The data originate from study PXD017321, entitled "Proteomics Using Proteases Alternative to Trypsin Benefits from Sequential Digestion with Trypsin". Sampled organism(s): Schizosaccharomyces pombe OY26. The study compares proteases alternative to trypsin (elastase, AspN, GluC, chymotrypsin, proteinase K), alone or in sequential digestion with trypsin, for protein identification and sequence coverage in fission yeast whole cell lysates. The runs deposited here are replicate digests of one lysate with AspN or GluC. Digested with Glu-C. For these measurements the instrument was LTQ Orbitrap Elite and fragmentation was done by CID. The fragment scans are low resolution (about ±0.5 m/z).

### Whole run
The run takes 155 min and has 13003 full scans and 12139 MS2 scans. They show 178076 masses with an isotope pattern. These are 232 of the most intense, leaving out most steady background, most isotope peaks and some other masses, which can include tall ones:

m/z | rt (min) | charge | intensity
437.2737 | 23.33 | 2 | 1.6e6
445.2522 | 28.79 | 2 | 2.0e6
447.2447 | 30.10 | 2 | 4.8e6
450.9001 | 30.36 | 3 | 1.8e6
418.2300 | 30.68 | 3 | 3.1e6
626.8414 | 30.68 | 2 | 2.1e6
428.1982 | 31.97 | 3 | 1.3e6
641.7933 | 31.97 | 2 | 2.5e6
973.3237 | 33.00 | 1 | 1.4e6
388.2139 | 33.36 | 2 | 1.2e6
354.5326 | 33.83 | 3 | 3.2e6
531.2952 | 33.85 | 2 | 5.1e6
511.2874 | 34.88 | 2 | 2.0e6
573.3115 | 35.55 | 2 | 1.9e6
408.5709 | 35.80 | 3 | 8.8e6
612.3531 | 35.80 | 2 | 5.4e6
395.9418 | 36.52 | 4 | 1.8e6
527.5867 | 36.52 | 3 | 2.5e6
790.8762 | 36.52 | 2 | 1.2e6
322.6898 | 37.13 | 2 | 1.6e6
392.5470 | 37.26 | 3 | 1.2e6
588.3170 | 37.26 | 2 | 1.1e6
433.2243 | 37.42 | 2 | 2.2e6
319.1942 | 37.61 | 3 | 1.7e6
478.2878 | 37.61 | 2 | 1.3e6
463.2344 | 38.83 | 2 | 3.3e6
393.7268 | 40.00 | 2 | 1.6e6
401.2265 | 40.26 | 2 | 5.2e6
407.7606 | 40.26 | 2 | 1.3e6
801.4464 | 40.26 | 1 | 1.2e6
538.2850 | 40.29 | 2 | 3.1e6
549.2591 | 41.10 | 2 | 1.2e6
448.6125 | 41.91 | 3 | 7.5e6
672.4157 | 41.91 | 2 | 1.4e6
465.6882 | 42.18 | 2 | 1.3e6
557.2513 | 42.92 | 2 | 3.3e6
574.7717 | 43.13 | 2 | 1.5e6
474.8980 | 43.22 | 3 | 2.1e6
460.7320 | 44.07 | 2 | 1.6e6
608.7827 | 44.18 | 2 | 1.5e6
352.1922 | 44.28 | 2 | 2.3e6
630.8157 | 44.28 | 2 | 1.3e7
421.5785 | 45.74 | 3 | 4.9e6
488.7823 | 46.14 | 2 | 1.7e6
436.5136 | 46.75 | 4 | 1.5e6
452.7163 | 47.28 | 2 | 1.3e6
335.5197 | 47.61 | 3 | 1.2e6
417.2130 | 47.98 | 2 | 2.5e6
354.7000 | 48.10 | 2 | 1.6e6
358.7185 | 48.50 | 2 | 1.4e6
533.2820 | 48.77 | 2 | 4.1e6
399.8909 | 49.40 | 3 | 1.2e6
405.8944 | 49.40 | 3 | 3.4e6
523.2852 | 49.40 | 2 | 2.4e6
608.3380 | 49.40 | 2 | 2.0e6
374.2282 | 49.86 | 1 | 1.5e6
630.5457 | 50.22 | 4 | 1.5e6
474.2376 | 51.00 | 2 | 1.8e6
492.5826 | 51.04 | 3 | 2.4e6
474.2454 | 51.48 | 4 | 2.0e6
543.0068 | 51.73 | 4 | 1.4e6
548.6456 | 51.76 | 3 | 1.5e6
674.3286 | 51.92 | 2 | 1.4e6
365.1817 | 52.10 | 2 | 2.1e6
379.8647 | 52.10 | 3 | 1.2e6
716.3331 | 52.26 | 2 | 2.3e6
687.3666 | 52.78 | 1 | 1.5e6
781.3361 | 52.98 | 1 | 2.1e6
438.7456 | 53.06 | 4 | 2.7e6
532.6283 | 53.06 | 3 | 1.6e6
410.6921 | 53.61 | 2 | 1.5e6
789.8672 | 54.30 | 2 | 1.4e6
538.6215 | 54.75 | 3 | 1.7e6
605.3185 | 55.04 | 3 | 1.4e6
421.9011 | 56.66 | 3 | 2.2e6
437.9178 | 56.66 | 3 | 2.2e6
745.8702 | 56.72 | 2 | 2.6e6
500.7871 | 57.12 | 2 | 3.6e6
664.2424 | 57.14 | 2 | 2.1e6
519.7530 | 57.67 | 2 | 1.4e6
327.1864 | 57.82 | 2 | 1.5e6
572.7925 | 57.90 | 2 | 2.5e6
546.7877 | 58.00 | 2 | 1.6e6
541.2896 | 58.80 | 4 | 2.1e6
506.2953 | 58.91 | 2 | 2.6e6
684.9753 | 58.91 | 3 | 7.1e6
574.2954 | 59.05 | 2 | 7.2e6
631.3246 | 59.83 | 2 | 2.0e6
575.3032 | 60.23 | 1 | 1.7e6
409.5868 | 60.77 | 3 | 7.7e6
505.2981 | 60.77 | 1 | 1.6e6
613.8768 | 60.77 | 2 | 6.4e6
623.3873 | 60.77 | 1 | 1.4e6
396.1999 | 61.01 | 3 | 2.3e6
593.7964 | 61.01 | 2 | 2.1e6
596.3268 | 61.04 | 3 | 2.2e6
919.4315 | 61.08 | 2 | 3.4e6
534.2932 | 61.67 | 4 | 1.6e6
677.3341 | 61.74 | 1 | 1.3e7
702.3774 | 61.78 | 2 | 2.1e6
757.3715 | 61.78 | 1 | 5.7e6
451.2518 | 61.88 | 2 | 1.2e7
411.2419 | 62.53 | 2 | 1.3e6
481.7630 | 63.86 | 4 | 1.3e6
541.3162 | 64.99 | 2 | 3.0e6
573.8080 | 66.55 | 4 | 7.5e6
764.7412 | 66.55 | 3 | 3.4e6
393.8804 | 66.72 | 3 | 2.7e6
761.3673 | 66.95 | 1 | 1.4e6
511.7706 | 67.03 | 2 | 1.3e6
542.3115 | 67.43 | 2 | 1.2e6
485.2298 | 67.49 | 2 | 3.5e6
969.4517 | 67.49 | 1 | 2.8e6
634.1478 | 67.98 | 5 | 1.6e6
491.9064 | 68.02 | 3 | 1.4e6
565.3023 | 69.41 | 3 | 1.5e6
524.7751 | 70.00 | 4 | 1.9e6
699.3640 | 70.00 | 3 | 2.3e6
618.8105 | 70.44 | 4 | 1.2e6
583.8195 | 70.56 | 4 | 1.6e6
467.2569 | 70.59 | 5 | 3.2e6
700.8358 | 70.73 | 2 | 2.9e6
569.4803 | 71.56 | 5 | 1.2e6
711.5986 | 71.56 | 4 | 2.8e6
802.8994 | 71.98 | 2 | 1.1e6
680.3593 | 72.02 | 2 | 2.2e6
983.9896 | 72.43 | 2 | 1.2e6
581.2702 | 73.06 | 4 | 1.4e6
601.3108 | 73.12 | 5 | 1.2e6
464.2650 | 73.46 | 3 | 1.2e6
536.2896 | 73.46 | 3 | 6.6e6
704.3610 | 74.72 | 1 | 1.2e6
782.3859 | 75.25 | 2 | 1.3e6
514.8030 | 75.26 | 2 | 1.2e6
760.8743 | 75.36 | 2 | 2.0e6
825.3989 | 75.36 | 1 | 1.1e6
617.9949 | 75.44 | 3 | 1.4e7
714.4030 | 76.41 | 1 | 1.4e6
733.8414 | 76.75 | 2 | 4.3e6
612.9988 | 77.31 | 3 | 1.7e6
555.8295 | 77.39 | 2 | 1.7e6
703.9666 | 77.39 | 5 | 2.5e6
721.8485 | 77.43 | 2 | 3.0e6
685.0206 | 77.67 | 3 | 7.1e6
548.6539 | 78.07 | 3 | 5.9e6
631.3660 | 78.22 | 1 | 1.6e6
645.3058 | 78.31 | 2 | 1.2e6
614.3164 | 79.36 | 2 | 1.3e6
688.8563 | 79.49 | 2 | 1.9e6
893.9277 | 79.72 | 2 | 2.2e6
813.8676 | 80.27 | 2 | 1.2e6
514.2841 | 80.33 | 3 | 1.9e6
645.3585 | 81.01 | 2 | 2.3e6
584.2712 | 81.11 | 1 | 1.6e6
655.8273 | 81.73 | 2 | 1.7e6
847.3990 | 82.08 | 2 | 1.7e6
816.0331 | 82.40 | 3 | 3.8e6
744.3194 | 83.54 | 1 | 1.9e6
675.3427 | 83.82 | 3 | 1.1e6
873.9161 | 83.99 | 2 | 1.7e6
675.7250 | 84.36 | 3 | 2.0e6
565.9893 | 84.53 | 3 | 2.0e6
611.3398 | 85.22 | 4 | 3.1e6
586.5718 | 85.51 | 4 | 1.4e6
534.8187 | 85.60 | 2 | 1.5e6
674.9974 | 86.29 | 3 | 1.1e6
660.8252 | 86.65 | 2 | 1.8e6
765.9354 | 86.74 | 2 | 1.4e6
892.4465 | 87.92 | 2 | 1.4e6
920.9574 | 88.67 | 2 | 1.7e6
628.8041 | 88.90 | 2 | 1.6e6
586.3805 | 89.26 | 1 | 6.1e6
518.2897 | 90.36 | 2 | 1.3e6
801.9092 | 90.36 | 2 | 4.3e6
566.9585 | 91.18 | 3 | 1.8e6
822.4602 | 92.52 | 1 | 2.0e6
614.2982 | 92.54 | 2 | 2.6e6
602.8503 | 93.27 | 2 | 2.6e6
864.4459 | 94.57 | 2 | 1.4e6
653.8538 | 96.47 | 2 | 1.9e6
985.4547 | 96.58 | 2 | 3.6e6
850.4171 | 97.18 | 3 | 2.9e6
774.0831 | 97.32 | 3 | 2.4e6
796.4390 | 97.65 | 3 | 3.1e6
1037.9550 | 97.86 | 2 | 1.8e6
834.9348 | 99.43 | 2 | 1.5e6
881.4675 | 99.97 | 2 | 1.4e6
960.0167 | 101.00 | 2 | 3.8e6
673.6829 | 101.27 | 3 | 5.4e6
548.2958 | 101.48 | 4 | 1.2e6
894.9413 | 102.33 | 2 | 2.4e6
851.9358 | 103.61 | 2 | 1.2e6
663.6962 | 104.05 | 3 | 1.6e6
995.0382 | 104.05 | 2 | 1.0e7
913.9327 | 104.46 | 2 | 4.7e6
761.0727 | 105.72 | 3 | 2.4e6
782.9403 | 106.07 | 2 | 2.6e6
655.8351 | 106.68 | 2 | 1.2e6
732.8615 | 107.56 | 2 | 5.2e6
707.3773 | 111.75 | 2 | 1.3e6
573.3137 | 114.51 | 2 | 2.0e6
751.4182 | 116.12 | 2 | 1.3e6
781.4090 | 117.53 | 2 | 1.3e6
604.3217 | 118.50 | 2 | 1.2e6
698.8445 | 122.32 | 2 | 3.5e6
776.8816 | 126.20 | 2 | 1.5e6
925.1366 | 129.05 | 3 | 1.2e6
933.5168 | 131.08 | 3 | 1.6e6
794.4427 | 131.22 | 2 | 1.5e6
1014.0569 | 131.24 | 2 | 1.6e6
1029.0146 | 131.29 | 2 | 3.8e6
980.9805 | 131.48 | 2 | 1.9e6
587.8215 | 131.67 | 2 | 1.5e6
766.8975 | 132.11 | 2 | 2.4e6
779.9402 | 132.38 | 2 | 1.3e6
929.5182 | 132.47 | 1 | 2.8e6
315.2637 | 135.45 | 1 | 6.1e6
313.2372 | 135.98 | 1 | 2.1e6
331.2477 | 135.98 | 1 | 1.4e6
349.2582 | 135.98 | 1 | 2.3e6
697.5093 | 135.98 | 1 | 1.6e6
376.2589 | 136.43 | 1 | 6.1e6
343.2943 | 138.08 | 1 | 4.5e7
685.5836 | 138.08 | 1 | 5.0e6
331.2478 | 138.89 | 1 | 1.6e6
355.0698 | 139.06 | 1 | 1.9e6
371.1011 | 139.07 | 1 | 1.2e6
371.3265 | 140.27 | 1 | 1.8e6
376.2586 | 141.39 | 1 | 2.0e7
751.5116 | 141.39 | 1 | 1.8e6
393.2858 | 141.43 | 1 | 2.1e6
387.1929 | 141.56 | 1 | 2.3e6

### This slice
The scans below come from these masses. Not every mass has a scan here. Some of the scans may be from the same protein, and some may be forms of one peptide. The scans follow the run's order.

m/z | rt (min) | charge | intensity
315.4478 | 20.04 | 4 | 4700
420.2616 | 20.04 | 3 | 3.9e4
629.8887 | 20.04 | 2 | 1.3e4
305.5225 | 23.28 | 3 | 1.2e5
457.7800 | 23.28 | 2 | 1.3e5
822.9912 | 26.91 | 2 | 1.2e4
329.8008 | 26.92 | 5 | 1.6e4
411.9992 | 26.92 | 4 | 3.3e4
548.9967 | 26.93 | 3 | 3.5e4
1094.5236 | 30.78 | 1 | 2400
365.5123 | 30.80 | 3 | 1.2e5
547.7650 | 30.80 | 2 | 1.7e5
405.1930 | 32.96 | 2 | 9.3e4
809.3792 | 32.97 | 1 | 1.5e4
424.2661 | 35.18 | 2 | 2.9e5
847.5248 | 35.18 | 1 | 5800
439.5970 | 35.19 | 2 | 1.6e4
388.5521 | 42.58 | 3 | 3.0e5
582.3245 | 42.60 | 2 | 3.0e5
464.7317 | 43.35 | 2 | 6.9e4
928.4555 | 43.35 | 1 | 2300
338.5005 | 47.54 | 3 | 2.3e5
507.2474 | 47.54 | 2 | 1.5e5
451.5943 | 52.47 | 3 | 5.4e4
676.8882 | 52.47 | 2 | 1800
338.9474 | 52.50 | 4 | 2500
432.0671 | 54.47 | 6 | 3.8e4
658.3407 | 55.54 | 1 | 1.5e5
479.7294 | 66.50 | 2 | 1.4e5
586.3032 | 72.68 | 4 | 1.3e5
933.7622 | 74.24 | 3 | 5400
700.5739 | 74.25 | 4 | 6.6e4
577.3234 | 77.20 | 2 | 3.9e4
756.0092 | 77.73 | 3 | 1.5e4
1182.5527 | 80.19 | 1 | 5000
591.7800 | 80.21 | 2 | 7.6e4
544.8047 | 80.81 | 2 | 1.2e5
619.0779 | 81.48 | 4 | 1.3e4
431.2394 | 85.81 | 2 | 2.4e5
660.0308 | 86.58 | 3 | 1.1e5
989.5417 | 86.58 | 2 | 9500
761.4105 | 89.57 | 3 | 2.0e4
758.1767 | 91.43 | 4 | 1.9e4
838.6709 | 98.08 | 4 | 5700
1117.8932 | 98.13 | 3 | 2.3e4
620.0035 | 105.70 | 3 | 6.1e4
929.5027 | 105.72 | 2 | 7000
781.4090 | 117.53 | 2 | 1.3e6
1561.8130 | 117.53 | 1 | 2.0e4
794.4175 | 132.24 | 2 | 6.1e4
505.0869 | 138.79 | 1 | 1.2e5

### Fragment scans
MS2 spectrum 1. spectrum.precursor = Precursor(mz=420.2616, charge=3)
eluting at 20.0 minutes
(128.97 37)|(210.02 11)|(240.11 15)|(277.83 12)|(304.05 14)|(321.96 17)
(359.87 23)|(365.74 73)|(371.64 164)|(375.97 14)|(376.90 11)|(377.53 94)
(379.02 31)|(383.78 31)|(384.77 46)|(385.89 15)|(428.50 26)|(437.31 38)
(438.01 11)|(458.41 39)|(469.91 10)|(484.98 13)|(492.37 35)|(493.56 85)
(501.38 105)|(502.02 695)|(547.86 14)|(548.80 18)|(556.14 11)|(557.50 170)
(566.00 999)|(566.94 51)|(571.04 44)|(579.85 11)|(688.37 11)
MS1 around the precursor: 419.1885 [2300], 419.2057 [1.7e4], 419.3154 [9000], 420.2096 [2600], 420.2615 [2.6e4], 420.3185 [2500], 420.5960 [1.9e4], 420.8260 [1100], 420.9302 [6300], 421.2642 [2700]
Interpretation: KKSARQKKRE [99%]
Assignments:
| m/z | ion |
|---|---|
| 458.41 | y7++ |
| 502.02 | y8++ |
| 566.00 | y9++ |
| 377.53 | y9+++ |
| 371.64 | b9+++ or y9-H2O+++ |

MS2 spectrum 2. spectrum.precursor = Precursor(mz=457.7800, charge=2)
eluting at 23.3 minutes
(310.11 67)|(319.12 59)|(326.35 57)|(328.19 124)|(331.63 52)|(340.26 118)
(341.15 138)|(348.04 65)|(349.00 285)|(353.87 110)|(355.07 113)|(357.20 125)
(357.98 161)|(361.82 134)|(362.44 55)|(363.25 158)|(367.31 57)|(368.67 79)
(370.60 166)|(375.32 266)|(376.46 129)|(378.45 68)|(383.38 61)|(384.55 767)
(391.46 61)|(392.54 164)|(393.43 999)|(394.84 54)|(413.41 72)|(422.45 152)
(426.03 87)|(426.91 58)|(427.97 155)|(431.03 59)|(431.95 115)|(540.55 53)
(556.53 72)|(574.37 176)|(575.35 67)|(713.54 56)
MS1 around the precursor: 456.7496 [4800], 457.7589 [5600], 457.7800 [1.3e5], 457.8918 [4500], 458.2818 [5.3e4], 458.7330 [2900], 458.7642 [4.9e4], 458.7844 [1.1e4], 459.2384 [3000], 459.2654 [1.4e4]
Interpretation: LARKARAE [98%]
Assignments:
| m/z | ion |
|---|---|
| 375.32 | y3 |
| 574.37 | y5 |
| 341.15 | b3 |
| 540.55 | b5 |
| 384.55 | b7++ |
| 575.35 | y5 isotope |

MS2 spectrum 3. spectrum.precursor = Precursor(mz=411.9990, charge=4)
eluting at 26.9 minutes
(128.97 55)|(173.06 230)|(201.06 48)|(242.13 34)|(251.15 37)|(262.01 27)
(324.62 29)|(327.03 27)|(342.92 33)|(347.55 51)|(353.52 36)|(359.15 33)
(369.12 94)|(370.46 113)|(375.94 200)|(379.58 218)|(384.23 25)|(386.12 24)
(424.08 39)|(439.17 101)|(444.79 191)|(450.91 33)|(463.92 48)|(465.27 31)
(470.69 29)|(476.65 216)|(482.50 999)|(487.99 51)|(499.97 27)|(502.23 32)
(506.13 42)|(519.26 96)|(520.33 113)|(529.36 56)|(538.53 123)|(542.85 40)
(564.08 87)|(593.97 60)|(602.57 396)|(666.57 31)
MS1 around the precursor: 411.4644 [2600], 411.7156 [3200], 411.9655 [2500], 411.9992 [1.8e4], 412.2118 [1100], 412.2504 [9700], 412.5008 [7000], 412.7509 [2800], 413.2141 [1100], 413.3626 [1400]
Interpretation: SLLKKTKAQKQSRE [99%]
Assignments:
| m/z | ion |
|---|---|
| 519.26 | y4 |
| 487.99 | y8++ |
| 538.53 | y9++ |
| 602.57 | y10++ |
| 666.57 | y11++ |
| 444.79 | y11+++ |
| 482.50 | y12+++ |
| 520.33 | y13+++ |
| 201.06 | b2 |
| 564.08 | b10++ |
| 502.23 | y4-NH3 |
| 173.06 | a2 |

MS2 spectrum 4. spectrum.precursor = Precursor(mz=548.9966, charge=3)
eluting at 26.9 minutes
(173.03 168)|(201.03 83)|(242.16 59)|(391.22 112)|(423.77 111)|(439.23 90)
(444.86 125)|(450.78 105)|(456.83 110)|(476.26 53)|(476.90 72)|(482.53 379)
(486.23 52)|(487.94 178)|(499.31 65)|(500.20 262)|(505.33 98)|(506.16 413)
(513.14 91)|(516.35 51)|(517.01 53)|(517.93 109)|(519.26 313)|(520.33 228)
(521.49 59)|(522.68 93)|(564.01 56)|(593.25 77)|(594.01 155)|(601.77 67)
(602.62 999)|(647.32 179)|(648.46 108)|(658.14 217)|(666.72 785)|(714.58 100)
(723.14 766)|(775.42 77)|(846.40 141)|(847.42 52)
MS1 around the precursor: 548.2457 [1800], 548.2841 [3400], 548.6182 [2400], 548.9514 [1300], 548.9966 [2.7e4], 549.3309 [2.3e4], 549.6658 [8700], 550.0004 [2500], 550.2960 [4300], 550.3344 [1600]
The same neutral mass as scan 3, in a different charge state and at about the same time. The peaks in common include that scan's b2, b10++, y4, y8++, y10++, y11++, y11+++ and y12+++.
Interpretation: SLLKKTKAQKQSRE [99%]
Assignments:
| m/z | ion |
|---|---|
| 391.22 | y3 |
| 519.26 | y4 |
| 647.32 | y5 |
| 775.42 | y6 |
| 846.40 | y7 |
| 423.77 | y7++ |
| 487.94 | y8++ |
| 602.62 | y10++ |
| 666.72 | y11++ |
| 444.86 | y11+++ |
| 723.14 | y12++ |
| 482.53 | y12+++ |
| 201.03 | b2 |
| 564.01 | b10++ |
| 593.25 | y10-H2O++ |
| 173.03 | a2 |
| 500.20 | b9++ or b13+++ |
| 847.42 | y7 isotope |

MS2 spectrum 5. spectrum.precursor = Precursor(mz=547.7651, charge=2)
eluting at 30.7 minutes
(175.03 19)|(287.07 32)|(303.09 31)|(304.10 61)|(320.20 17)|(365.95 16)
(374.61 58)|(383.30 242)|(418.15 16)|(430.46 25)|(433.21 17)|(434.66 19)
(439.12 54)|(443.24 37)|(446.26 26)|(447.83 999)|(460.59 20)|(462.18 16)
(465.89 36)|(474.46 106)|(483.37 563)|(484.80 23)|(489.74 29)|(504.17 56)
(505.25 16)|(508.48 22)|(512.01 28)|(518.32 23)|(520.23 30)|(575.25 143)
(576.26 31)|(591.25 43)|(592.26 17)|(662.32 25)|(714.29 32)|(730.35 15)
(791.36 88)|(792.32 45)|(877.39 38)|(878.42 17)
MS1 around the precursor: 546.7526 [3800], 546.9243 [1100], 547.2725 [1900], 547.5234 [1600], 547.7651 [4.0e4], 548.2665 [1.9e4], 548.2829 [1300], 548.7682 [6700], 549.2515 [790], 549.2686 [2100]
Interpretation: AEYRAAERE [99%]
Assignments:
| m/z | ion |
|---|---|
| 304.10 | y2 |
| 433.21 | y3 |
| 504.17 | y4 |
| 575.25 | y5 |
| 447.83 | y7++ |
| 520.23 | b4 |
| 591.25 | b5 |
| 662.32 | b6 |
| 791.36 | b7 |
| 474.46 | b8++ |
| 287.07 | y2-NH3 |
| 714.29 | y6-NH3 |
| 877.39 | y7-NH3 |
| 505.25 | y4 isotope |
| 576.26 | y5 isotope |
| 592.26 | b5 isotope |
| 792.32 | b7 isotope |
| 878.42 | y7-NH3 isotope |

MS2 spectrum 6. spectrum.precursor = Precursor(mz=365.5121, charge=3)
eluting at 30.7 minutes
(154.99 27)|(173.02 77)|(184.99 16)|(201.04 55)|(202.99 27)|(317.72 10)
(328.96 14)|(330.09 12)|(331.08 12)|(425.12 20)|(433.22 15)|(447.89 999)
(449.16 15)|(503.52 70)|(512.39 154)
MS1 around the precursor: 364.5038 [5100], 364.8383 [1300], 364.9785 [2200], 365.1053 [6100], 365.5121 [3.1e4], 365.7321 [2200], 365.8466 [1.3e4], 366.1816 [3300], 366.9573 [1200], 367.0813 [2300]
Interpretation: AEYRAAERE [90%]
Assignments:
| m/z | ion |
|---|---|
| 447.89 | y7++ |
| 512.39 | y8++ |
| 201.04 | b2 |
| 173.02 | a2 |

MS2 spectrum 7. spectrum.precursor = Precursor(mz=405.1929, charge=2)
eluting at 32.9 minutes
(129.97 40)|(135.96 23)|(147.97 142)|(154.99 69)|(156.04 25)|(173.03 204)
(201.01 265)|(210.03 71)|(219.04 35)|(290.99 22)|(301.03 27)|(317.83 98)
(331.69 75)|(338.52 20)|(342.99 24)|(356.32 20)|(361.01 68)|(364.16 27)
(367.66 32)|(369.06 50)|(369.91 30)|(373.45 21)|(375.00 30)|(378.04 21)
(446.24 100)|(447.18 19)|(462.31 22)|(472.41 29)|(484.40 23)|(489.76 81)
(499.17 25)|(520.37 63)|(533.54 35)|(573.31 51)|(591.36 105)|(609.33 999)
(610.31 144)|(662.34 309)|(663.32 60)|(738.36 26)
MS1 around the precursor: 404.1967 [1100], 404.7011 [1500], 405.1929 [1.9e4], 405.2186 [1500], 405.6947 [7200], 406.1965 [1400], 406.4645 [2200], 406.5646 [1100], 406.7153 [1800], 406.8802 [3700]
Against scan 5, this peptide measures about 285.14 Da lighter. Shared peaks include that scan's b4, b5 and b6. Shifted by that mass: that scan's y3 to 147.97 (y1 here), y4 to 219.04 (y2 here).
Interpretation: AEYRAAE [99%]
Assignments:
| m/z | ion |
|---|---|
| 147.97 | y1 |
| 219.04 | y2 |
| 446.24 | y4 |
| 609.33 | y5 |
| 738.36 | y6 |
| 201.01 | b2 |
| 364.16 | b3 |
| 520.37 | b4 |
| 591.36 | b5 |
| 662.34 | b6 |
| 129.97 | y1-H2O |
| 573.31 | b5-H2O |
| 173.03 | a2 |
| 135.96 | immonium Y |
| 447.18 | y4 isotope |
| 610.31 | y5 isotope |
| 663.32 | b6 isotope |

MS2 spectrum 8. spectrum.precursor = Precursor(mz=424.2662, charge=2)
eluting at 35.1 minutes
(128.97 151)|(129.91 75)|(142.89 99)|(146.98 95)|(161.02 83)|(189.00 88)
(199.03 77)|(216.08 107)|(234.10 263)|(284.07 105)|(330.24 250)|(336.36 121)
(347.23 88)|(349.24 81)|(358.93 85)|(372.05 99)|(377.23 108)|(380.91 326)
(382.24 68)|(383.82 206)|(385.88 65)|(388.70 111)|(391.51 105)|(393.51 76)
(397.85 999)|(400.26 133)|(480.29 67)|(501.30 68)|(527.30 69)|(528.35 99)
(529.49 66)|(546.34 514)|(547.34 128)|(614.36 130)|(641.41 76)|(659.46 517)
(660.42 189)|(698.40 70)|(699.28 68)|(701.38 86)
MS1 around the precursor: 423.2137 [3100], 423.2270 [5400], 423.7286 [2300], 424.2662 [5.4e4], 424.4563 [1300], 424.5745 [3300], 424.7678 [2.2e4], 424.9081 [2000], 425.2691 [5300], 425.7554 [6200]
Interpretation: STLKALSK [99%]
Assignments:
| m/z | ion |
|---|---|
| 146.98 | y1 |
| 234.10 | y2 |
| 347.23 | y3 |
| 546.34 | y5 |
| 659.46 | y6 |
| 380.91 | y7++ |
| 189.00 | b2 |
| 501.30 | b5 |
| 614.36 | b6 |
| 701.38 | b7 |
| 216.08 | y2-H2O |
| 400.26 | y4-H2O |
| 528.35 | y5-H2O |
| 641.41 | y6-H2O |
| 284.07 | b3-H2O |
| 161.02 | a2 |
| 330.24 | y6++ or y3-NH3 |
| 547.34 | y5 isotope |
| 660.42 | y6 isotope |

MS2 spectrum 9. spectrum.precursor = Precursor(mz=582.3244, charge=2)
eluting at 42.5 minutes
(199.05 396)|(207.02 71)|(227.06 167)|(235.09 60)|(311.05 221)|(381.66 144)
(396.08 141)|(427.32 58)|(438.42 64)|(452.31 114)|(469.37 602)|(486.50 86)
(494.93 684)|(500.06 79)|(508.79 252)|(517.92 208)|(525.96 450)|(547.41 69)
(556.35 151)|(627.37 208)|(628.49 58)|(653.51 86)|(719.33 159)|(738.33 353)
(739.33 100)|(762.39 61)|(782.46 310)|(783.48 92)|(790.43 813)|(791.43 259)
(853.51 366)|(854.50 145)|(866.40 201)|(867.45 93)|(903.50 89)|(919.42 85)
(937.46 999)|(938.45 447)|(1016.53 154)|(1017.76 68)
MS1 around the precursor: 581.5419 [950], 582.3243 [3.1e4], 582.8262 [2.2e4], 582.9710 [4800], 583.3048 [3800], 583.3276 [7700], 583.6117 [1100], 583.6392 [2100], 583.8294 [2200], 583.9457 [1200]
Interpretation: LIAKRAEAYE [99%]
Assignments:
| m/z | ion |
|---|---|
| 311.05 | y2 |
| 738.33 | y6 |
| 866.40 | y7 |
| 937.46 | y8 |
| 469.37 | y8++ |
| 525.96 | y9++ |
| 227.06 | b2 |
| 653.51 | b6 |
| 782.46 | b7 |
| 853.51 | b8 |
| 427.32 | b8++ |
| 1016.53 | b9 |
| 508.79 | b9++ |
| 919.42 | y8-H2O |
| 199.05 | a2 |
| 739.33 | y6 isotope |
| 783.48 | b7 isotope |
| 854.50 | b8 isotope |
| 867.45 | y7 isotope |
| 938.45 | y8 isotope |

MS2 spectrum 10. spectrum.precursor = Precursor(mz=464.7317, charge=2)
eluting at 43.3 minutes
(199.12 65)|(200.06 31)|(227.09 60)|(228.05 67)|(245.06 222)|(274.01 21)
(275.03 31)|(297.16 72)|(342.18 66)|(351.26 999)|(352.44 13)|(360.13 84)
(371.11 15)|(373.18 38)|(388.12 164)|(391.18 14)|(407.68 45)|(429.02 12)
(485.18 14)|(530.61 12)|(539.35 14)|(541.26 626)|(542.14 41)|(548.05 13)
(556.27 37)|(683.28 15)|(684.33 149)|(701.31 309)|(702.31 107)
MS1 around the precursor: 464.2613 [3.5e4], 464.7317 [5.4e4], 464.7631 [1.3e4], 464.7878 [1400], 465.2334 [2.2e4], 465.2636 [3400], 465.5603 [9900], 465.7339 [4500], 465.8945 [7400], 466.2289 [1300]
Interpretation: GGIC(cam)PAKPE [99%]
Assignments:
| m/z | ion |
|---|---|
| 245.06 | y2 |
| 373.18 | y3 |
| 541.26 | y5 |
| 701.31 | y6 |
| 351.26 | y6++ |
| 407.68 | y7++ |
| 388.12 | b4 |
| 485.18 | b5 |
| 556.27 | b6 |
| 684.33 | b7 |
| 227.09 | y2-H2O |
| 683.28 | y6-H2O |
| 342.18 | y6-H2O++ |
| 360.13 | a4 |
| 542.14 | y5 isotope |
| 702.31 | y6 isotope |

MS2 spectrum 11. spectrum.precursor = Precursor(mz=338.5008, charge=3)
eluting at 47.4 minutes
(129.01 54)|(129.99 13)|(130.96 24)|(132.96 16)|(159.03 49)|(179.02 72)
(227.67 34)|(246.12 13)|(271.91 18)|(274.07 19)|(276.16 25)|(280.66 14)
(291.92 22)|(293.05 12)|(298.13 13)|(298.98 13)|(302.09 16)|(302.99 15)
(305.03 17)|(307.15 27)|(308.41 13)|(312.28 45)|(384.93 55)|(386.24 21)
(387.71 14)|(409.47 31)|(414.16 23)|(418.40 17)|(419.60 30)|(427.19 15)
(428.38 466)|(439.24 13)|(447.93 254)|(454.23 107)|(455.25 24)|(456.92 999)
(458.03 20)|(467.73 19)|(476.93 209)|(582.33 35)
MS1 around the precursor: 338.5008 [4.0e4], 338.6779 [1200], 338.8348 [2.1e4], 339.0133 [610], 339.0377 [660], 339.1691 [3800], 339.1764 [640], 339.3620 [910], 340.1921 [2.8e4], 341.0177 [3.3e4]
Interpretation: TGSWKFKC(cam) [99%]
Assignments:
| m/z | ion |
|---|---|
| 179.02 | y1 |
| 307.15 | y2 |
| 454.23 | y3 |
| 227.67 | y3++ |
| 582.33 | y4 |
| 384.93 | y5++ |
| 428.38 | y6++ |
| 456.92 | y7++ |
| 447.93 | y7-H2O++ |
| 414.16 | b4-H2O |
| 455.25 | y3 isotope |

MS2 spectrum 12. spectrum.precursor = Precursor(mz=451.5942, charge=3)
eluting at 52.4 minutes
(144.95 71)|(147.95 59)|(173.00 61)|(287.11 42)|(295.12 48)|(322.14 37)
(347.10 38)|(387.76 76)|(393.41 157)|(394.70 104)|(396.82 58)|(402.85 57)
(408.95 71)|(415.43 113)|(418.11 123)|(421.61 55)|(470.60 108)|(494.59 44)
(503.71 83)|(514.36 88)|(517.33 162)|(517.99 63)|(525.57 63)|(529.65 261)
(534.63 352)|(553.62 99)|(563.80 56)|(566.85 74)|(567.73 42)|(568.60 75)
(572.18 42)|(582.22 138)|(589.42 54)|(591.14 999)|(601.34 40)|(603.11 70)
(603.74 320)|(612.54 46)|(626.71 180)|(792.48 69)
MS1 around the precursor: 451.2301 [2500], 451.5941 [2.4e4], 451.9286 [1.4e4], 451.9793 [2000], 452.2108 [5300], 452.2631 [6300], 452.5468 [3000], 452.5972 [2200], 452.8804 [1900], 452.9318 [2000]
Interpretation: TALKFARKAAFE [99%]
Assignments:
| m/z | ion |
|---|---|
| 147.95 | y1 |
| 295.12 | y2 |
| 792.48 | y7 |
| 470.60 | y8++ |
| 534.63 | y9++ |
| 591.14 | y10++ |
| 626.71 | y11++ |
| 418.11 | y11+++ |
| 173.00 | b2 |
| 394.70 | b7++ |
| 494.59 | b9++ |
| 529.65 | b10++ |
| 603.74 | b11++ |
| 582.22 | y10-H2O++ or y10-NH3++ |

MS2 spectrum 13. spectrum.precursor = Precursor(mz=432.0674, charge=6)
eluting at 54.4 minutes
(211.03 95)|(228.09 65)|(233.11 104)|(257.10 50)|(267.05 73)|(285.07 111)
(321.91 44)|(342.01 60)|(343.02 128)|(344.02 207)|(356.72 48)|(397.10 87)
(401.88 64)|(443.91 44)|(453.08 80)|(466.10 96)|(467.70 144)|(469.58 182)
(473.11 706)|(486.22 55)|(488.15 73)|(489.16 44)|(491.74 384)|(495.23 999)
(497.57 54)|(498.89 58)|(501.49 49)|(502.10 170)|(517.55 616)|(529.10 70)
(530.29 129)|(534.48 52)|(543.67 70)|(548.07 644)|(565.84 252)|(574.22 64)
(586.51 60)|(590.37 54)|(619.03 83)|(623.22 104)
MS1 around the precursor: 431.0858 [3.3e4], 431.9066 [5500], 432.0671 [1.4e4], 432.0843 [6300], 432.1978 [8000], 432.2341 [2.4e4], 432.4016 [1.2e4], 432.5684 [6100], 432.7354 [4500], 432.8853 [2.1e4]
Interpretation: no reliable match

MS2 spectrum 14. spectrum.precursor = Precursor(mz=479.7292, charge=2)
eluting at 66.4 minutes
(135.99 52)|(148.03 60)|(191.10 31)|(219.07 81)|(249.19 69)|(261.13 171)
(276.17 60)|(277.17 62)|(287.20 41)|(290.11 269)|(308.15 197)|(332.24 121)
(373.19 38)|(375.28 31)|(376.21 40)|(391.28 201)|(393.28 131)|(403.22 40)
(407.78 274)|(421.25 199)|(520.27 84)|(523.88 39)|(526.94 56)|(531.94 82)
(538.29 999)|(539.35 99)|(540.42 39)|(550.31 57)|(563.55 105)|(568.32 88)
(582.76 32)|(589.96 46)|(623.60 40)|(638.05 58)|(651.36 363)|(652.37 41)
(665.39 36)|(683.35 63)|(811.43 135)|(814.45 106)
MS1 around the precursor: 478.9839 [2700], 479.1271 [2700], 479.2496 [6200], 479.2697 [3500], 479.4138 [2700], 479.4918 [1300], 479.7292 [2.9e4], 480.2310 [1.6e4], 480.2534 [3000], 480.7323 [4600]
Interpretation: GSYLFDKE [99%]
Assignments:
| m/z | ion |
|---|---|
| 148.03 | y1 |
| 276.17 | y2 |
| 391.28 | y3 |
| 538.29 | y4 |
| 651.36 | y5 |
| 814.45 | y6 |
| 407.78 | y6++ |
| 308.15 | b3 |
| 421.25 | b4 |
| 568.32 | b5 |
| 683.35 | b6 |
| 811.43 | b7 |
| 373.19 | y3-H2O |
| 520.27 | y4-H2O |
| 290.11 | b3-H2O |
| 403.22 | b4-H2O |
| 550.31 | b5-H2O |
| 665.39 | b6-H2O |
| 393.28 | a4 |
| 135.99 | immonium Y |
| 539.35 | y4 isotope |
| 652.37 | y5 isotope |

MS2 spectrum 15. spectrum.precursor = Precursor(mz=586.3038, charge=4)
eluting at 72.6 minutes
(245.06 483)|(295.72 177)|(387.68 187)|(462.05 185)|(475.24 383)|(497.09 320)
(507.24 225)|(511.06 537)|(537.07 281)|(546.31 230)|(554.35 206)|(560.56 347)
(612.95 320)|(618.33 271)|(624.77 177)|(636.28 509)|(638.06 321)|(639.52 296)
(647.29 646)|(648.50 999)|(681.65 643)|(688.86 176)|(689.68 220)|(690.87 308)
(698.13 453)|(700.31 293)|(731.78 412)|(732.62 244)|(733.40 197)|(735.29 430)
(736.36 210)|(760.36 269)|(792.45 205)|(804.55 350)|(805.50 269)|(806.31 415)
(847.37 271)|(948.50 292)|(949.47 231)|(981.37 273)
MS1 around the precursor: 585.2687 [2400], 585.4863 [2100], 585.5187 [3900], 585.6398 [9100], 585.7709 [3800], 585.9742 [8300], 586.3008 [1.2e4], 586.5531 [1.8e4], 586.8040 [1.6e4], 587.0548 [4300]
Interpretation: GRKYIDFTSGVAVTSLGHAHPE [99%]
Assignments:
| m/z | ion |
|---|---|
| 245.06 | y2 |
| 295.72 | y5++ |
| 647.29 | y6 |
| 760.36 | y7 |
| 847.37 | y8 |
| 948.50 | y9 |
| 638.06 | y13++ |
| 681.65 | y14++ |
| 731.78 | y15++ |
| 618.33 | b5 |
| 612.95 | b11++ |
| 648.50 | b12++ |
| 698.13 | b13++ |
| 700.31 | b20+++ |
| 639.52 | b12-H2O++ |
| 688.86 | b13-H2O++ |
| 981.37 | b8 or b19++ |

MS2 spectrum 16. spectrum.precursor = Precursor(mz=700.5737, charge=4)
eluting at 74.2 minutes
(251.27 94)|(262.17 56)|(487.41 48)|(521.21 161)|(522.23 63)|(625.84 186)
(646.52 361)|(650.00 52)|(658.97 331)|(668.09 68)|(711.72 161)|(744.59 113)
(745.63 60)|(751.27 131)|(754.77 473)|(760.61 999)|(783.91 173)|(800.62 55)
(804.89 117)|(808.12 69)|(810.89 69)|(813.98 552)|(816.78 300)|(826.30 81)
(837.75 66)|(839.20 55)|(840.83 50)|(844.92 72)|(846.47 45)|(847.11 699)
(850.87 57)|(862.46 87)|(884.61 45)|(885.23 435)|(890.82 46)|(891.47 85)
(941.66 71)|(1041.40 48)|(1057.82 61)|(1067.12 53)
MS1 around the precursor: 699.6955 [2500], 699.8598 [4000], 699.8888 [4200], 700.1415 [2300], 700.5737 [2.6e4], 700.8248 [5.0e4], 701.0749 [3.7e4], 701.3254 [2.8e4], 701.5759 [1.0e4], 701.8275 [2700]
Interpretation: IHPGEHGSTFGGNPVAC(cam)RVGTFC(cam)VNE [90%]
Assignments:
| m/z | ion |
|---|---|
| 262.17 | y2 |
| 521.21 | y4 |
| 668.09 | y5 |
| 826.30 | y7 |
| 754.77 | y13++ |
| 251.27 | b2 |
| 646.52 | b13++ |
| 744.59 | b15++ |
| 625.84 | b18+++ |
| 658.97 | b19+++ |
| 711.72 | b21+++ |
| 760.61 | b22+++ |
| 813.98 | b23+++ |
| 847.11 | b24+++ |
| 885.23 | b25+++ |
| 751.27 | y6-H2O |
| 522.23 | y4 isotope |

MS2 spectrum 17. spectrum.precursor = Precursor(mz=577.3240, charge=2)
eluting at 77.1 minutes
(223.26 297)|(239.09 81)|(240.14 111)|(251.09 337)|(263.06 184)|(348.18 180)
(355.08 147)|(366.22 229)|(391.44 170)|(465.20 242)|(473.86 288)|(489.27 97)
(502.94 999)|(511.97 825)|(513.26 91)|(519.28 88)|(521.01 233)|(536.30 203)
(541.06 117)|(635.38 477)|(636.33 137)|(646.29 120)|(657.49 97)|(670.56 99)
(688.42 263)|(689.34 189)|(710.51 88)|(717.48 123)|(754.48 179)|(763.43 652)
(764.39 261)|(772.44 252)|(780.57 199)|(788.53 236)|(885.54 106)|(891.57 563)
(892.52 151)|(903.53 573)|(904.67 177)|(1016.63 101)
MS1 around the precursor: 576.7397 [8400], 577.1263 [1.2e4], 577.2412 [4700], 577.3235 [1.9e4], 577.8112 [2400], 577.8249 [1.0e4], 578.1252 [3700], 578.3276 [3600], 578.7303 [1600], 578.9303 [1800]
Interpretation: HIN(deam)GLVQKML [99%]
Assignments:
| m/z | ion |
|---|---|
| 263.06 | y2 |
| 519.28 | y4 |
| 788.53 | y7 |
| 903.53 | y8 |
| 1016.63 | y9 |
| 251.09 | b2 |
| 366.22 | b3 |
| 536.30 | b5 |
| 635.38 | b6 |
| 763.43 | b7 |
| 891.57 | b8 |
| 511.97 | b9++ |
| 885.54 | y8-H2O |
| 348.18 | b3-H2O |
| 223.26 | a2 |
| 636.33 | b6 isotope |
| 764.39 | b7 isotope |
| 892.52 | b8 isotope |
| 904.67 | y8 isotope |

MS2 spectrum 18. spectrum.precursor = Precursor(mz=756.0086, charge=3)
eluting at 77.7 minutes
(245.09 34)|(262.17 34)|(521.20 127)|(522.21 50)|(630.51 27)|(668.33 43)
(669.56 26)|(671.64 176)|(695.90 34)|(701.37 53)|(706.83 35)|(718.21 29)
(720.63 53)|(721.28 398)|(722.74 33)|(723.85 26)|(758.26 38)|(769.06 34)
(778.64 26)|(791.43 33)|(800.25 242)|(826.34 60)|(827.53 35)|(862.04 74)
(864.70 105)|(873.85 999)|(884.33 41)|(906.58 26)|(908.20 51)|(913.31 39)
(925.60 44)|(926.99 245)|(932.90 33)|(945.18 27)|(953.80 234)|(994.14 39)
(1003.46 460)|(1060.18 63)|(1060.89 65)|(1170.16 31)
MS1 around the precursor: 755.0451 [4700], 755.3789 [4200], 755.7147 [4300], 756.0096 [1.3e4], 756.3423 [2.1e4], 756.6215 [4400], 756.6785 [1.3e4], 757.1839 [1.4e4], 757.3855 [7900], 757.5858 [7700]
Against scan 16, this peptide measures about 533.26 Da lighter. Recurring here: scan 16's y2, y4, y5 and y7.
Interpretation: HGSTFGGNPVAC(cam)RVGTFC(cam)VNE [90%]
Assignments:
| m/z | ion |
|---|---|
| 262.17 | y2 |
| 521.20 | y4 |
| 668.33 | y5 |
| 826.34 | y7 |
| 925.60 | y8 |
| 758.26 | b8 |
| 671.64 | b13++ |
| 721.28 | b14++ |
| 800.25 | b16++ |
| 873.85 | b17++ |
| 953.80 | b18++ |
| 1060.18 | b20++ |
| 245.09 | y2-NH3 |
| 864.70 | b17-H2O++ |
| 522.21 | y4 isotope |
| 827.53 | y7 isotope |

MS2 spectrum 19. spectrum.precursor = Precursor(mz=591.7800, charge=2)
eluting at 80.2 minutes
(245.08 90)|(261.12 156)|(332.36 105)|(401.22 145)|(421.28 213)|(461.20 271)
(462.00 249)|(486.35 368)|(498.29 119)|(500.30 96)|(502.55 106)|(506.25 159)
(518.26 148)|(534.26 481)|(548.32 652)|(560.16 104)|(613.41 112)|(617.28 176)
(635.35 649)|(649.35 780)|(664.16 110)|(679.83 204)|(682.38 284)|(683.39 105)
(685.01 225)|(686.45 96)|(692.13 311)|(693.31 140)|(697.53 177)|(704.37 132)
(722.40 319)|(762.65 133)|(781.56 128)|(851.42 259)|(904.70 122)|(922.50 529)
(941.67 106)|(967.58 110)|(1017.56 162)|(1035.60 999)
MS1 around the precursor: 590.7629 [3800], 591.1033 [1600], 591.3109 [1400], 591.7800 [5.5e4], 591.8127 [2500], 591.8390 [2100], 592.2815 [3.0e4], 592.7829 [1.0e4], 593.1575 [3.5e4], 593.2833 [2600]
Interpretation: YEQITSEALE [99%]
Assignments:
| m/z | ion |
|---|---|
| 261.12 | y2 |
| 332.36 | y3 |
| 461.20 | y4 |
| 548.32 | y5 |
| 649.35 | y6 |
| 421.28 | b3 |
| 534.26 | b4 |
| 635.35 | b5 |
| 722.40 | b6 |
| 851.42 | b7 |
| 922.50 | b8 |
| 1035.60 | b9 |
| 617.28 | b5-H2O |
| 704.37 | b6-H2O |
| 1017.56 | b9-H2O |
| 506.25 | a4 |

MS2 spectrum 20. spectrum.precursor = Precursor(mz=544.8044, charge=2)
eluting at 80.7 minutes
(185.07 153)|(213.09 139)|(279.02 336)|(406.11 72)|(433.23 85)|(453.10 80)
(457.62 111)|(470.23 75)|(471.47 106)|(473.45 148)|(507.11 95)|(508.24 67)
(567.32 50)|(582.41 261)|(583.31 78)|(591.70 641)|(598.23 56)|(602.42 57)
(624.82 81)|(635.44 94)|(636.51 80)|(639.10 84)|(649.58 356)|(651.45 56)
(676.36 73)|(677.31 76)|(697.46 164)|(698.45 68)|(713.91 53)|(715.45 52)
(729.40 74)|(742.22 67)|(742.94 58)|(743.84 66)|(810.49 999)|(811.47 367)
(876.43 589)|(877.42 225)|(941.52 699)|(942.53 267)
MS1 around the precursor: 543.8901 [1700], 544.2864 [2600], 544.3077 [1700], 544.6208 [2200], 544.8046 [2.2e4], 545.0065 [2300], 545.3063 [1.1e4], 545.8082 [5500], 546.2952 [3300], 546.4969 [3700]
Interpretation: VIAKGLDIME [99%]
Assignments:
| m/z | ion |
|---|---|
| 279.02 | y2 |
| 507.11 | y4 |
| 677.31 | y6 |
| 876.43 | y8 |
| 213.09 | b2 |
| 582.41 | b6 |
| 697.46 | b7 |
| 810.49 | b8 |
| 941.52 | b9 |
| 471.47 | b9++ |
| 185.07 | a2 |
| 583.31 | b6 isotope |
| 698.45 | b7 isotope |
| 811.47 | b8 isotope |
| 877.42 | y8 isotope |
| 942.53 | b9 isotope |

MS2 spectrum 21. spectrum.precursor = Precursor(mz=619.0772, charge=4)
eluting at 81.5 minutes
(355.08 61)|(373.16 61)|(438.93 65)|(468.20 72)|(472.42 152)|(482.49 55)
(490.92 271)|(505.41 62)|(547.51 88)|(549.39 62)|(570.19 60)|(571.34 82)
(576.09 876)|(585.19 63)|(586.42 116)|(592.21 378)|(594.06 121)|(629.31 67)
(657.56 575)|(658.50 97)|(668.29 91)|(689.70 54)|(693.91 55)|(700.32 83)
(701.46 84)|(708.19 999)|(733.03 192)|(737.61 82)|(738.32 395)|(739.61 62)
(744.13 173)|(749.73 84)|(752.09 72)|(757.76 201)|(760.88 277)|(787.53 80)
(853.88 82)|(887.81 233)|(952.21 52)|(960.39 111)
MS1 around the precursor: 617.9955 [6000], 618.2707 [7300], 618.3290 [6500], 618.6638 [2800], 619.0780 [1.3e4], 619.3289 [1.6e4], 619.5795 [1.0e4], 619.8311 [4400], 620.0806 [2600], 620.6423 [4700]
Interpretation: MLQVVEPYVTYGIPNHKTVRE [99%]
Assignments:
| m/z | ion |
|---|---|
| 490.92 | y8++ |
| 547.51 | y9++ |
| 576.09 | y10++ |
| 657.56 | y11++ |
| 708.19 | y12++ |
| 757.76 | y13++ |
| 505.41 | y13+++ |
| 887.81 | y15++ |
| 592.21 | y15+++ |
| 952.21 | y16++ |
| 668.29 | y17+++ |
| 373.16 | b3 |
| 571.34 | b5 |
| 700.32 | b6 |
| 960.39 | b8 |
| 355.08 | b3-H2O |
| 738.32 | b13-H2O++ |
| 472.42 | b4 or y12+++ |

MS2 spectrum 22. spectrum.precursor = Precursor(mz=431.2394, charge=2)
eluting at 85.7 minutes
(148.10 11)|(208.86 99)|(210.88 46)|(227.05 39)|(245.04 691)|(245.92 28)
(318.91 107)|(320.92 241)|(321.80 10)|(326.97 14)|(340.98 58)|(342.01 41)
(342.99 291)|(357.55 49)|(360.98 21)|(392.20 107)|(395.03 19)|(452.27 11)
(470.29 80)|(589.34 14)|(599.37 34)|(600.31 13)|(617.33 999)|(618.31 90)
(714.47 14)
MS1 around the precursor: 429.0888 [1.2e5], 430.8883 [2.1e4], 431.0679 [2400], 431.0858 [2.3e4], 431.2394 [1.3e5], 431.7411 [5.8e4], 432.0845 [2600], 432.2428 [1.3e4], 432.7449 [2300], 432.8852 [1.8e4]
Interpretation: VKELFPE [40%]; KLDLFPE [40%]
Assignments for the leading candidate:
| m/z | ion |
|---|---|
| 148.10 | y1 |
| 245.04 | y2 |
| 392.20 | y3 |
| 470.29 | b4 |
| 617.33 | b5 |
| 714.47 | b6 |
| 227.05 | y2-H2O |
| 452.27 | b4-H2O |
| 599.37 | b5-H2O |
| 618.31 | b5 isotope |

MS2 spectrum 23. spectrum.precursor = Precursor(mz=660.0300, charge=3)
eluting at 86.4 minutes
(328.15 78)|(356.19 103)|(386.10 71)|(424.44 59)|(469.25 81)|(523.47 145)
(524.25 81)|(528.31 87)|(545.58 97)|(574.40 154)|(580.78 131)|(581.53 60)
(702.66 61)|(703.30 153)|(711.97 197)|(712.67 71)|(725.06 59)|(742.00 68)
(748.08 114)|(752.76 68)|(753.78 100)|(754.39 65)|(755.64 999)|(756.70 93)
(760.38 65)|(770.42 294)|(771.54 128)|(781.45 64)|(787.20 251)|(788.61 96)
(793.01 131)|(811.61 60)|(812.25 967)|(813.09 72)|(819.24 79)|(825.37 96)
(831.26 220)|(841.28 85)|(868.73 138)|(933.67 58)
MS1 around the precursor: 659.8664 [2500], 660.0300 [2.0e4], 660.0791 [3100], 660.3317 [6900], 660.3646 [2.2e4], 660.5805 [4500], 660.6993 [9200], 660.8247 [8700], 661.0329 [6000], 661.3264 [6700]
Interpretation: GANIISVYARYPVVAAKGE [99%]
Assignments:
| m/z | ion |
|---|---|
| 574.40 | y6 |
| 770.42 | y8 |
| 933.67 | y9 |
| 545.58 | y10++ |
| 580.78 | y11++ |
| 711.97 | y13++ |
| 755.64 | y14++ |
| 812.25 | y15++ |
| 868.73 | y16++ |
| 356.19 | b4 |
| 469.25 | b5 |
| 523.47 | b10++ |
| 752.76 | b14++ |
| 528.31 | a6 |
| 771.54 | y8 isotope |

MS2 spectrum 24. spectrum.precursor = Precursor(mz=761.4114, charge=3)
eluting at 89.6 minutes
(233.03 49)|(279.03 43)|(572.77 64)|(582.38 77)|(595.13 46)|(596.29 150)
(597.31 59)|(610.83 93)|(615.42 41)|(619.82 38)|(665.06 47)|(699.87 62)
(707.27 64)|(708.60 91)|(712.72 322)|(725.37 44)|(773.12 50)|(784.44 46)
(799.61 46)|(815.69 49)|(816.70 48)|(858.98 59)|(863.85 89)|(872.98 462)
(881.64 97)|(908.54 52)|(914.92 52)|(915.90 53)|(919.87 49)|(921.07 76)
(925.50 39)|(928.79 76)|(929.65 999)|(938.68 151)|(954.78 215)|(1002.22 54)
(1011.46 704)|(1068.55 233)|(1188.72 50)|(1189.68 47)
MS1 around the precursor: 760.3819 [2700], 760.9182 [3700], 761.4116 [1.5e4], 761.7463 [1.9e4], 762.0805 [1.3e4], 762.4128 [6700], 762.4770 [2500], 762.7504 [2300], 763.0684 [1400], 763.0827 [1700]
Interpretation: FLIALRKAC(cam)DKVGASLIYDE [99%]
Assignments:
| m/z | ion |
|---|---|
| 954.78 | y17++ |
| 1011.46 | y18++ |
| 1188.72 | b10 |
| 595.13 | b10++ |
| 708.60 | b12++ |
| 872.98 | b16++ |
| 596.29 | y11-H2O++ |
| 233.03 | a2 |
| 712.72 | y19+++ or b19+++ |
| 863.85 | b16-H2O++ or b16-NH3++ |
| 1068.55 | y19++ or b19++ |
| 1189.68 | b10 isotope |

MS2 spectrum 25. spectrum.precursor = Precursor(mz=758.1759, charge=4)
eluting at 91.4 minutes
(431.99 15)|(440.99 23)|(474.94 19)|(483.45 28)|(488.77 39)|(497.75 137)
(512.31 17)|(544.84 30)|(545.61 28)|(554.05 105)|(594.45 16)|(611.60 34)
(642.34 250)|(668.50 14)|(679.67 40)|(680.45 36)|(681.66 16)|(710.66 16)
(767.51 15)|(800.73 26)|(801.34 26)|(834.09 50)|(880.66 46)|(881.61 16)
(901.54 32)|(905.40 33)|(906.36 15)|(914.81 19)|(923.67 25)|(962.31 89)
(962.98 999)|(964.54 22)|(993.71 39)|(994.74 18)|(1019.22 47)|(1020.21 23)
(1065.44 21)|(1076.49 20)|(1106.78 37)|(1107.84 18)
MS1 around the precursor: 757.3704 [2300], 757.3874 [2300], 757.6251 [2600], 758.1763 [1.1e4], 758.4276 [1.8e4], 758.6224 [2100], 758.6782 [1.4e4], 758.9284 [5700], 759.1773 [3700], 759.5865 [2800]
Interpretation: LARQQGLLLLPGGNNNTRVLPSLNVKDE [60%]
Assignments:
| m/z | ion |
|---|---|
| 901.54 | y8 |
| 962.98 | y18++ |
| 642.34 | y18+++ |
| 1019.22 | y19++ |
| 880.66 | b8 |
| 440.99 | b8++ |
| 993.71 | b9 |
| 497.75 | b9++ |
| 1106.78 | b10 |
| 554.05 | b10++ |
| 1065.44 | b20++ |
| 881.61 | b8 isotope |
| 994.74 | b9 isotope |
| 1107.84 | b10 isotope |

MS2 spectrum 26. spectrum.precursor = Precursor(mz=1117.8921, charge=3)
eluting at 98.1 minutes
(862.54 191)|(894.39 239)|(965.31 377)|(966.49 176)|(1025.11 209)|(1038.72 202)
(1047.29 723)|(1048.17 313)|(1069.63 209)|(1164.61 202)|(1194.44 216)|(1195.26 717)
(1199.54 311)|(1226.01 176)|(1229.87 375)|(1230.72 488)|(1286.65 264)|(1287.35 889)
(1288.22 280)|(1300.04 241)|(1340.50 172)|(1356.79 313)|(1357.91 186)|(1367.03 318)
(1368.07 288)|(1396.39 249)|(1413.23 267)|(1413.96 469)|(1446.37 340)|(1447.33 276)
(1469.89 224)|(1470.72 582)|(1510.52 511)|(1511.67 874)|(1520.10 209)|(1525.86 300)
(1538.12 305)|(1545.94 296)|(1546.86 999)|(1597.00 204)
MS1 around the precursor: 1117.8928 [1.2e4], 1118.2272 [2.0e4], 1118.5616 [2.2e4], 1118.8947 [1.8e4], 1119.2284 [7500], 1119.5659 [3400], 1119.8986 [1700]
Interpretation: LSNVINNSLAKNSGIAGPTKIFFANC(cam)GTEANE [90%]
Assignments:
| m/z | ion |
|---|---|
| 894.39 | y8 |
| 965.31 | y9 |
| 1199.54 | y23++ |
| 1413.23 | y27++ |
| 1469.89 | y28++ |
| 1525.86 | b15 |
| 1597.00 | b16 |
| 1047.29 | b21++ |
| 1194.44 | b23++ |
| 1229.87 | b24++ |
| 1286.65 | b25++ |
| 1367.03 | b26++ |
| 1510.52 | b29++ |
| 1545.94 | b30++ |
| 966.49 | y9 isotope |

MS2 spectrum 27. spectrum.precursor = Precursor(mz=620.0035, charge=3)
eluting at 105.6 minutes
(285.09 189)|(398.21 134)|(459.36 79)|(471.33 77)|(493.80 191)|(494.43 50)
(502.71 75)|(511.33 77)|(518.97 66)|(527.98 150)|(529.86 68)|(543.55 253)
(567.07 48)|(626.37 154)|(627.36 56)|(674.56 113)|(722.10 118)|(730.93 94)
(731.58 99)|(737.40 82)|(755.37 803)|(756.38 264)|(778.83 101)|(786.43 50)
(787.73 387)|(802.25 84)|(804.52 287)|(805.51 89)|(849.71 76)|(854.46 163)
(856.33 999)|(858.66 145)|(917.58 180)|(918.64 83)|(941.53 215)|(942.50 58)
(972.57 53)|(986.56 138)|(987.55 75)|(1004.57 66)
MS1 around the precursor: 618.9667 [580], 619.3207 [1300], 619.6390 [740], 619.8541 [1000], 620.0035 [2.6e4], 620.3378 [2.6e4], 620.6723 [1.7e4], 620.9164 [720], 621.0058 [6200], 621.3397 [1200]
Interpretation: AALGKYSILSVEDLIHE [99%]
Assignments:
| m/z | ion |
|---|---|
| 285.09 | y2 |
| 398.21 | y3 |
| 511.33 | y4 |
| 626.37 | y5 |
| 755.37 | y6 |
| 854.46 | y7 |
| 941.53 | y8 |
| 471.33 | y8++ |
| 527.98 | y9++ |
| 802.25 | y14++ |
| 858.66 | y15++ |
| 804.52 | b8 |
| 917.58 | b9 |
| 459.36 | b9++ |
| 1004.57 | b10 |
| 502.71 | b10++ |
| 674.56 | b13++ |
| 730.93 | b14++ |
| 787.73 | b15++ |
| 856.33 | b16++ |
| 737.40 | y6-H2O |
| 518.97 | y9-H2O++ |
| 849.71 | y15-H2O++ |
| 786.43 | b8-H2O |
| 986.56 | b10-H2O |
| 493.80 | b10-H2O++ |
| 543.55 | b11-H2O++ |
| 722.10 | b14-H2O++ |
| 627.36 | y5 isotope |
| 756.38 | y6 isotope |
| 805.51 | b8 isotope |
| 918.64 | b9 isotope |
| 942.50 | y8 isotope |

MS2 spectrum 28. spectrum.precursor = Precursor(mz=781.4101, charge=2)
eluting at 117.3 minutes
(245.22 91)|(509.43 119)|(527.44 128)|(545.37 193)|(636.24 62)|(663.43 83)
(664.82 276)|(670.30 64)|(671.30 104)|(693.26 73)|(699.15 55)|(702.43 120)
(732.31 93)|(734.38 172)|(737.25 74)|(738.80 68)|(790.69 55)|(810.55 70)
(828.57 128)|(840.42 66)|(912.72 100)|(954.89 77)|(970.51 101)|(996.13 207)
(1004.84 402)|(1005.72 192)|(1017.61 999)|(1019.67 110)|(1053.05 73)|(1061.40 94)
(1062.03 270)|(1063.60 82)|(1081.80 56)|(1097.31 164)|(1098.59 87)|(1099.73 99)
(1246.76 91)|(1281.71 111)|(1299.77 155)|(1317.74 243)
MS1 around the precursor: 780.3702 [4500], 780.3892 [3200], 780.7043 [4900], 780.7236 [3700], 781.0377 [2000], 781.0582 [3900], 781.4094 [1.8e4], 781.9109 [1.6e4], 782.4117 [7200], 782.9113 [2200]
Interpretation: VASSTVPSVASIFAPE [90%]
Assignments:
| m/z | ion |
|---|---|
| 245.22 | y2 |
| 663.43 | y6 |
| 734.38 | y7 |
| 1017.61 | y10 |
| 545.37 | b6 |
| 828.57 | b9 |
| 1099.73 | b12 |
| 1246.76 | b13 |
| 1317.74 | b14 |
| 1098.59 | y11-H2O |
| 527.44 | b6-H2O |
| 810.55 | b9-H2O |
| 1081.80 | b12-H2O |
| 1299.77 | b14-H2O |

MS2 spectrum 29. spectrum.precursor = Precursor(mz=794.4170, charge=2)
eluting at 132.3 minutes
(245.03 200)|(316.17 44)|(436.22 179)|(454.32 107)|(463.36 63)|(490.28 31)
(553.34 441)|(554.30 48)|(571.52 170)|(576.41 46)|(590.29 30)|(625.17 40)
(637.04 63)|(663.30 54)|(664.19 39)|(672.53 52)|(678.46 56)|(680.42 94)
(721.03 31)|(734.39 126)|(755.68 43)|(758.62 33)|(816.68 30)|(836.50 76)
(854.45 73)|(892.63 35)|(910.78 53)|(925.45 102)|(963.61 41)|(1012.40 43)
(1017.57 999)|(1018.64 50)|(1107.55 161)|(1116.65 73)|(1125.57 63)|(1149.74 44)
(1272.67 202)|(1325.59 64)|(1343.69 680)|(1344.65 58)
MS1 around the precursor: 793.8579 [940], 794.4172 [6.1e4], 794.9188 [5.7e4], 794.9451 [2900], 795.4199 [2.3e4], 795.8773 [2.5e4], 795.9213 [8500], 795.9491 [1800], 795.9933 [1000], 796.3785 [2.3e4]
Against scan 28, the neutral mass is about 26.01 Da heavier. Shared peaks include scan 28's y2, y6, y7 and y10. Shifted by that mass: scan 28's b9 to 854.45, b12 to 1125.57, b13 to 1272.67, b14 to 1343.69.
Interpretation: (+26)-VASSTVPSVASIFAPE [60%]
Assignments:
| m/z | ion |
|---|---|
| 245.03 | y2 |
| 316.17 | y3 |
| 576.41 | y5 |
| 663.30 | y6 |
| 734.39 | y7 |
| 1017.57 | y10 |
| 1116.65 | y11 |
| 854.45 | b9 |
| 925.45 | b10 |
| 1012.40 | b11 |
| 1125.57 | b12 |
| 1272.67 | b13 |
| 1343.69 | b14 |
| 454.32 | b5-H2O |
| 553.34 | b6-H2O |
| 836.50 | b9-H2O |
| 1107.55 | b12-H2O |
| 1325.59 | b14-H2O |
| 1018.64 | y10 isotope |
| 1344.65 | b14 isotope |

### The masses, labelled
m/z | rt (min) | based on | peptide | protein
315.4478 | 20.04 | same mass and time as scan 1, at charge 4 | KKSARQKKRE | rpl702
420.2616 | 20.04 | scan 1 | KKSARQKKRE | rpl702
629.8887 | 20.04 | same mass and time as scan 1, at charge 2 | KKSARQKKRE | rpl702
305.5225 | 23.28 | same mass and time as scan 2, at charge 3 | LARKARAE | rpl702
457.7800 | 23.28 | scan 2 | LARKARAE | rpl702
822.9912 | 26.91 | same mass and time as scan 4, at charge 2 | SLLKKTKAQKQSRE | rpl702
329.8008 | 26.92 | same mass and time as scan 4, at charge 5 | SLLKKTKAQKQSRE | rpl702
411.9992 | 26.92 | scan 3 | SLLKKTKAQKQSRE | rpl702
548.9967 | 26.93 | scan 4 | SLLKKTKAQKQSRE | rpl702
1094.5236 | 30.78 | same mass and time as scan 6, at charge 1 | AEYRAAERE | rpl702
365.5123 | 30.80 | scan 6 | AEYRAAERE | rpl702
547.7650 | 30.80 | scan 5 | AEYRAAERE | rpl702
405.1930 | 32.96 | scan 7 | AEYRAAE | rpl702
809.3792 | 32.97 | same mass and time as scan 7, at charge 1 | AEYRAAE | rpl702
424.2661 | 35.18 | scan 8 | STLKALSK | arg1
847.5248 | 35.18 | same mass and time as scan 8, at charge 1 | STLKALSK | arg1
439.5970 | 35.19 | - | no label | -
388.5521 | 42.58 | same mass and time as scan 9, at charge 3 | LIAKRAEAYE | rpl702
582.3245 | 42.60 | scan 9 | LIAKRAEAYE | rpl702
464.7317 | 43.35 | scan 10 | GGIC(cam)PAKPE | arg1
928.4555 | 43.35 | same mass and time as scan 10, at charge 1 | GGIC(cam)PAKPE | arg1
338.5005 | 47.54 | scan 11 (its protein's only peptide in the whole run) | TGSWKFKC(cam) | SPAC922.04 (rests on one peptide)
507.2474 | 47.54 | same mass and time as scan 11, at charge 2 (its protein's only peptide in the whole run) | TGSWKFKC(cam) | SPAC922.04 (rests on one peptide)
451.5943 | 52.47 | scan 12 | TALKFARKAAFE | arg1
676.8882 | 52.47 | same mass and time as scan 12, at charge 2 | TALKFARKAAFE | arg1
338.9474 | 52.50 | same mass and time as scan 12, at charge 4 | TALKFARKAAFE | arg1
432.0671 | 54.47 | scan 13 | no label | -
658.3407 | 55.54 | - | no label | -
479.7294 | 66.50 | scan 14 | GSYLFDKE | arg1
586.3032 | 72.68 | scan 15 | GRKYIDFTSGVAVTSLGHAHPE | arg1
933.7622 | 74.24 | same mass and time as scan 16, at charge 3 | IHPGEHGSTFGGNPVAC(cam)RVGTFC(cam)VNE | arg1
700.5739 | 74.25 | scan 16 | IHPGEHGSTFGGNPVAC(cam)RVGTFC(cam)VNE | arg1
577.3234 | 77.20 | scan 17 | HIN(deam)GLVQKML | rpl702
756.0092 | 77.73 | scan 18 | HGSTFGGNPVAC(cam)RVGTFC(cam)VNE | arg1
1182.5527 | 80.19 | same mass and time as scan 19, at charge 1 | YEQITSEALE | rpl1001 (or a close relative)
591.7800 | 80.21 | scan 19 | YEQITSEALE | rpl1001 (or a close relative)
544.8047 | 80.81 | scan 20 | VIAKGLDIME | arg1
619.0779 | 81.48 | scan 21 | MLQVVEPYVTYGIPNHKTVRE | rpl702
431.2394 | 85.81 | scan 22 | VKELFPE (only a guess) | -
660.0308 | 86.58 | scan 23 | GANIISVYARYPVVAAKGE | arg1
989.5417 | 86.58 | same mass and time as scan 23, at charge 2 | GANIISVYARYPVVAAKGE | arg1
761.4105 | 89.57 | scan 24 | FLIALRKAC(cam)DKVGASLIYDE | arg1
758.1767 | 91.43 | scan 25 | LARQQGLLLLPGGNNNTRVLPSLNVKDE (uncertain) | arg1, if the peptide is right
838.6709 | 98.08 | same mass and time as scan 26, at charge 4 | LSNVINNSLAKNSGIAGPTKIFFANC(cam)GTEANE | arg1
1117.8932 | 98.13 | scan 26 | LSNVINNSLAKNSGIAGPTKIFFANC(cam)GTEANE | arg1
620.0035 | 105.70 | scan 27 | AALGKYSILSVEDLIHE | rpl702
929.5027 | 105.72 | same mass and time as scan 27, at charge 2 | AALGKYSILSVEDLIHE | rpl702
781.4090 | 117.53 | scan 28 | VASSTVPSVASIFAPE | rpl702
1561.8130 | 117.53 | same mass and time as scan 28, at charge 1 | VASSTVPSVASIFAPE | rpl702
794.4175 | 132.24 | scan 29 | (+26)-VASSTVPSVASIFAPE (uncertain) | rpl702, if the peptide is right
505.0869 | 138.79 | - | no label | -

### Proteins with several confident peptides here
- Scans 1, 2, 3, 4, 5, 6, 7, 9, 17, 21, 27 and 28: 10 peptides of Large ribosomal subunit protein uL30B (rpl702, P25457). These scans cover residues 2-31, 40-68, 72-79, 133-153, 178-194 and 241-250 of its 250 residues. Scan 29 may belong here too.
- Scans 8, 10, 12, 14, 15, 16, 18, 20, 23, 24 and 26: 11 peptides of Probable acetylornithine aminotransferase, mitochondrial (arg1, O74548). These scans cover residues 44-92, 119-162, 236-264, 315-340 and 424-441 of its 441 residues. Scan 25 may belong here too.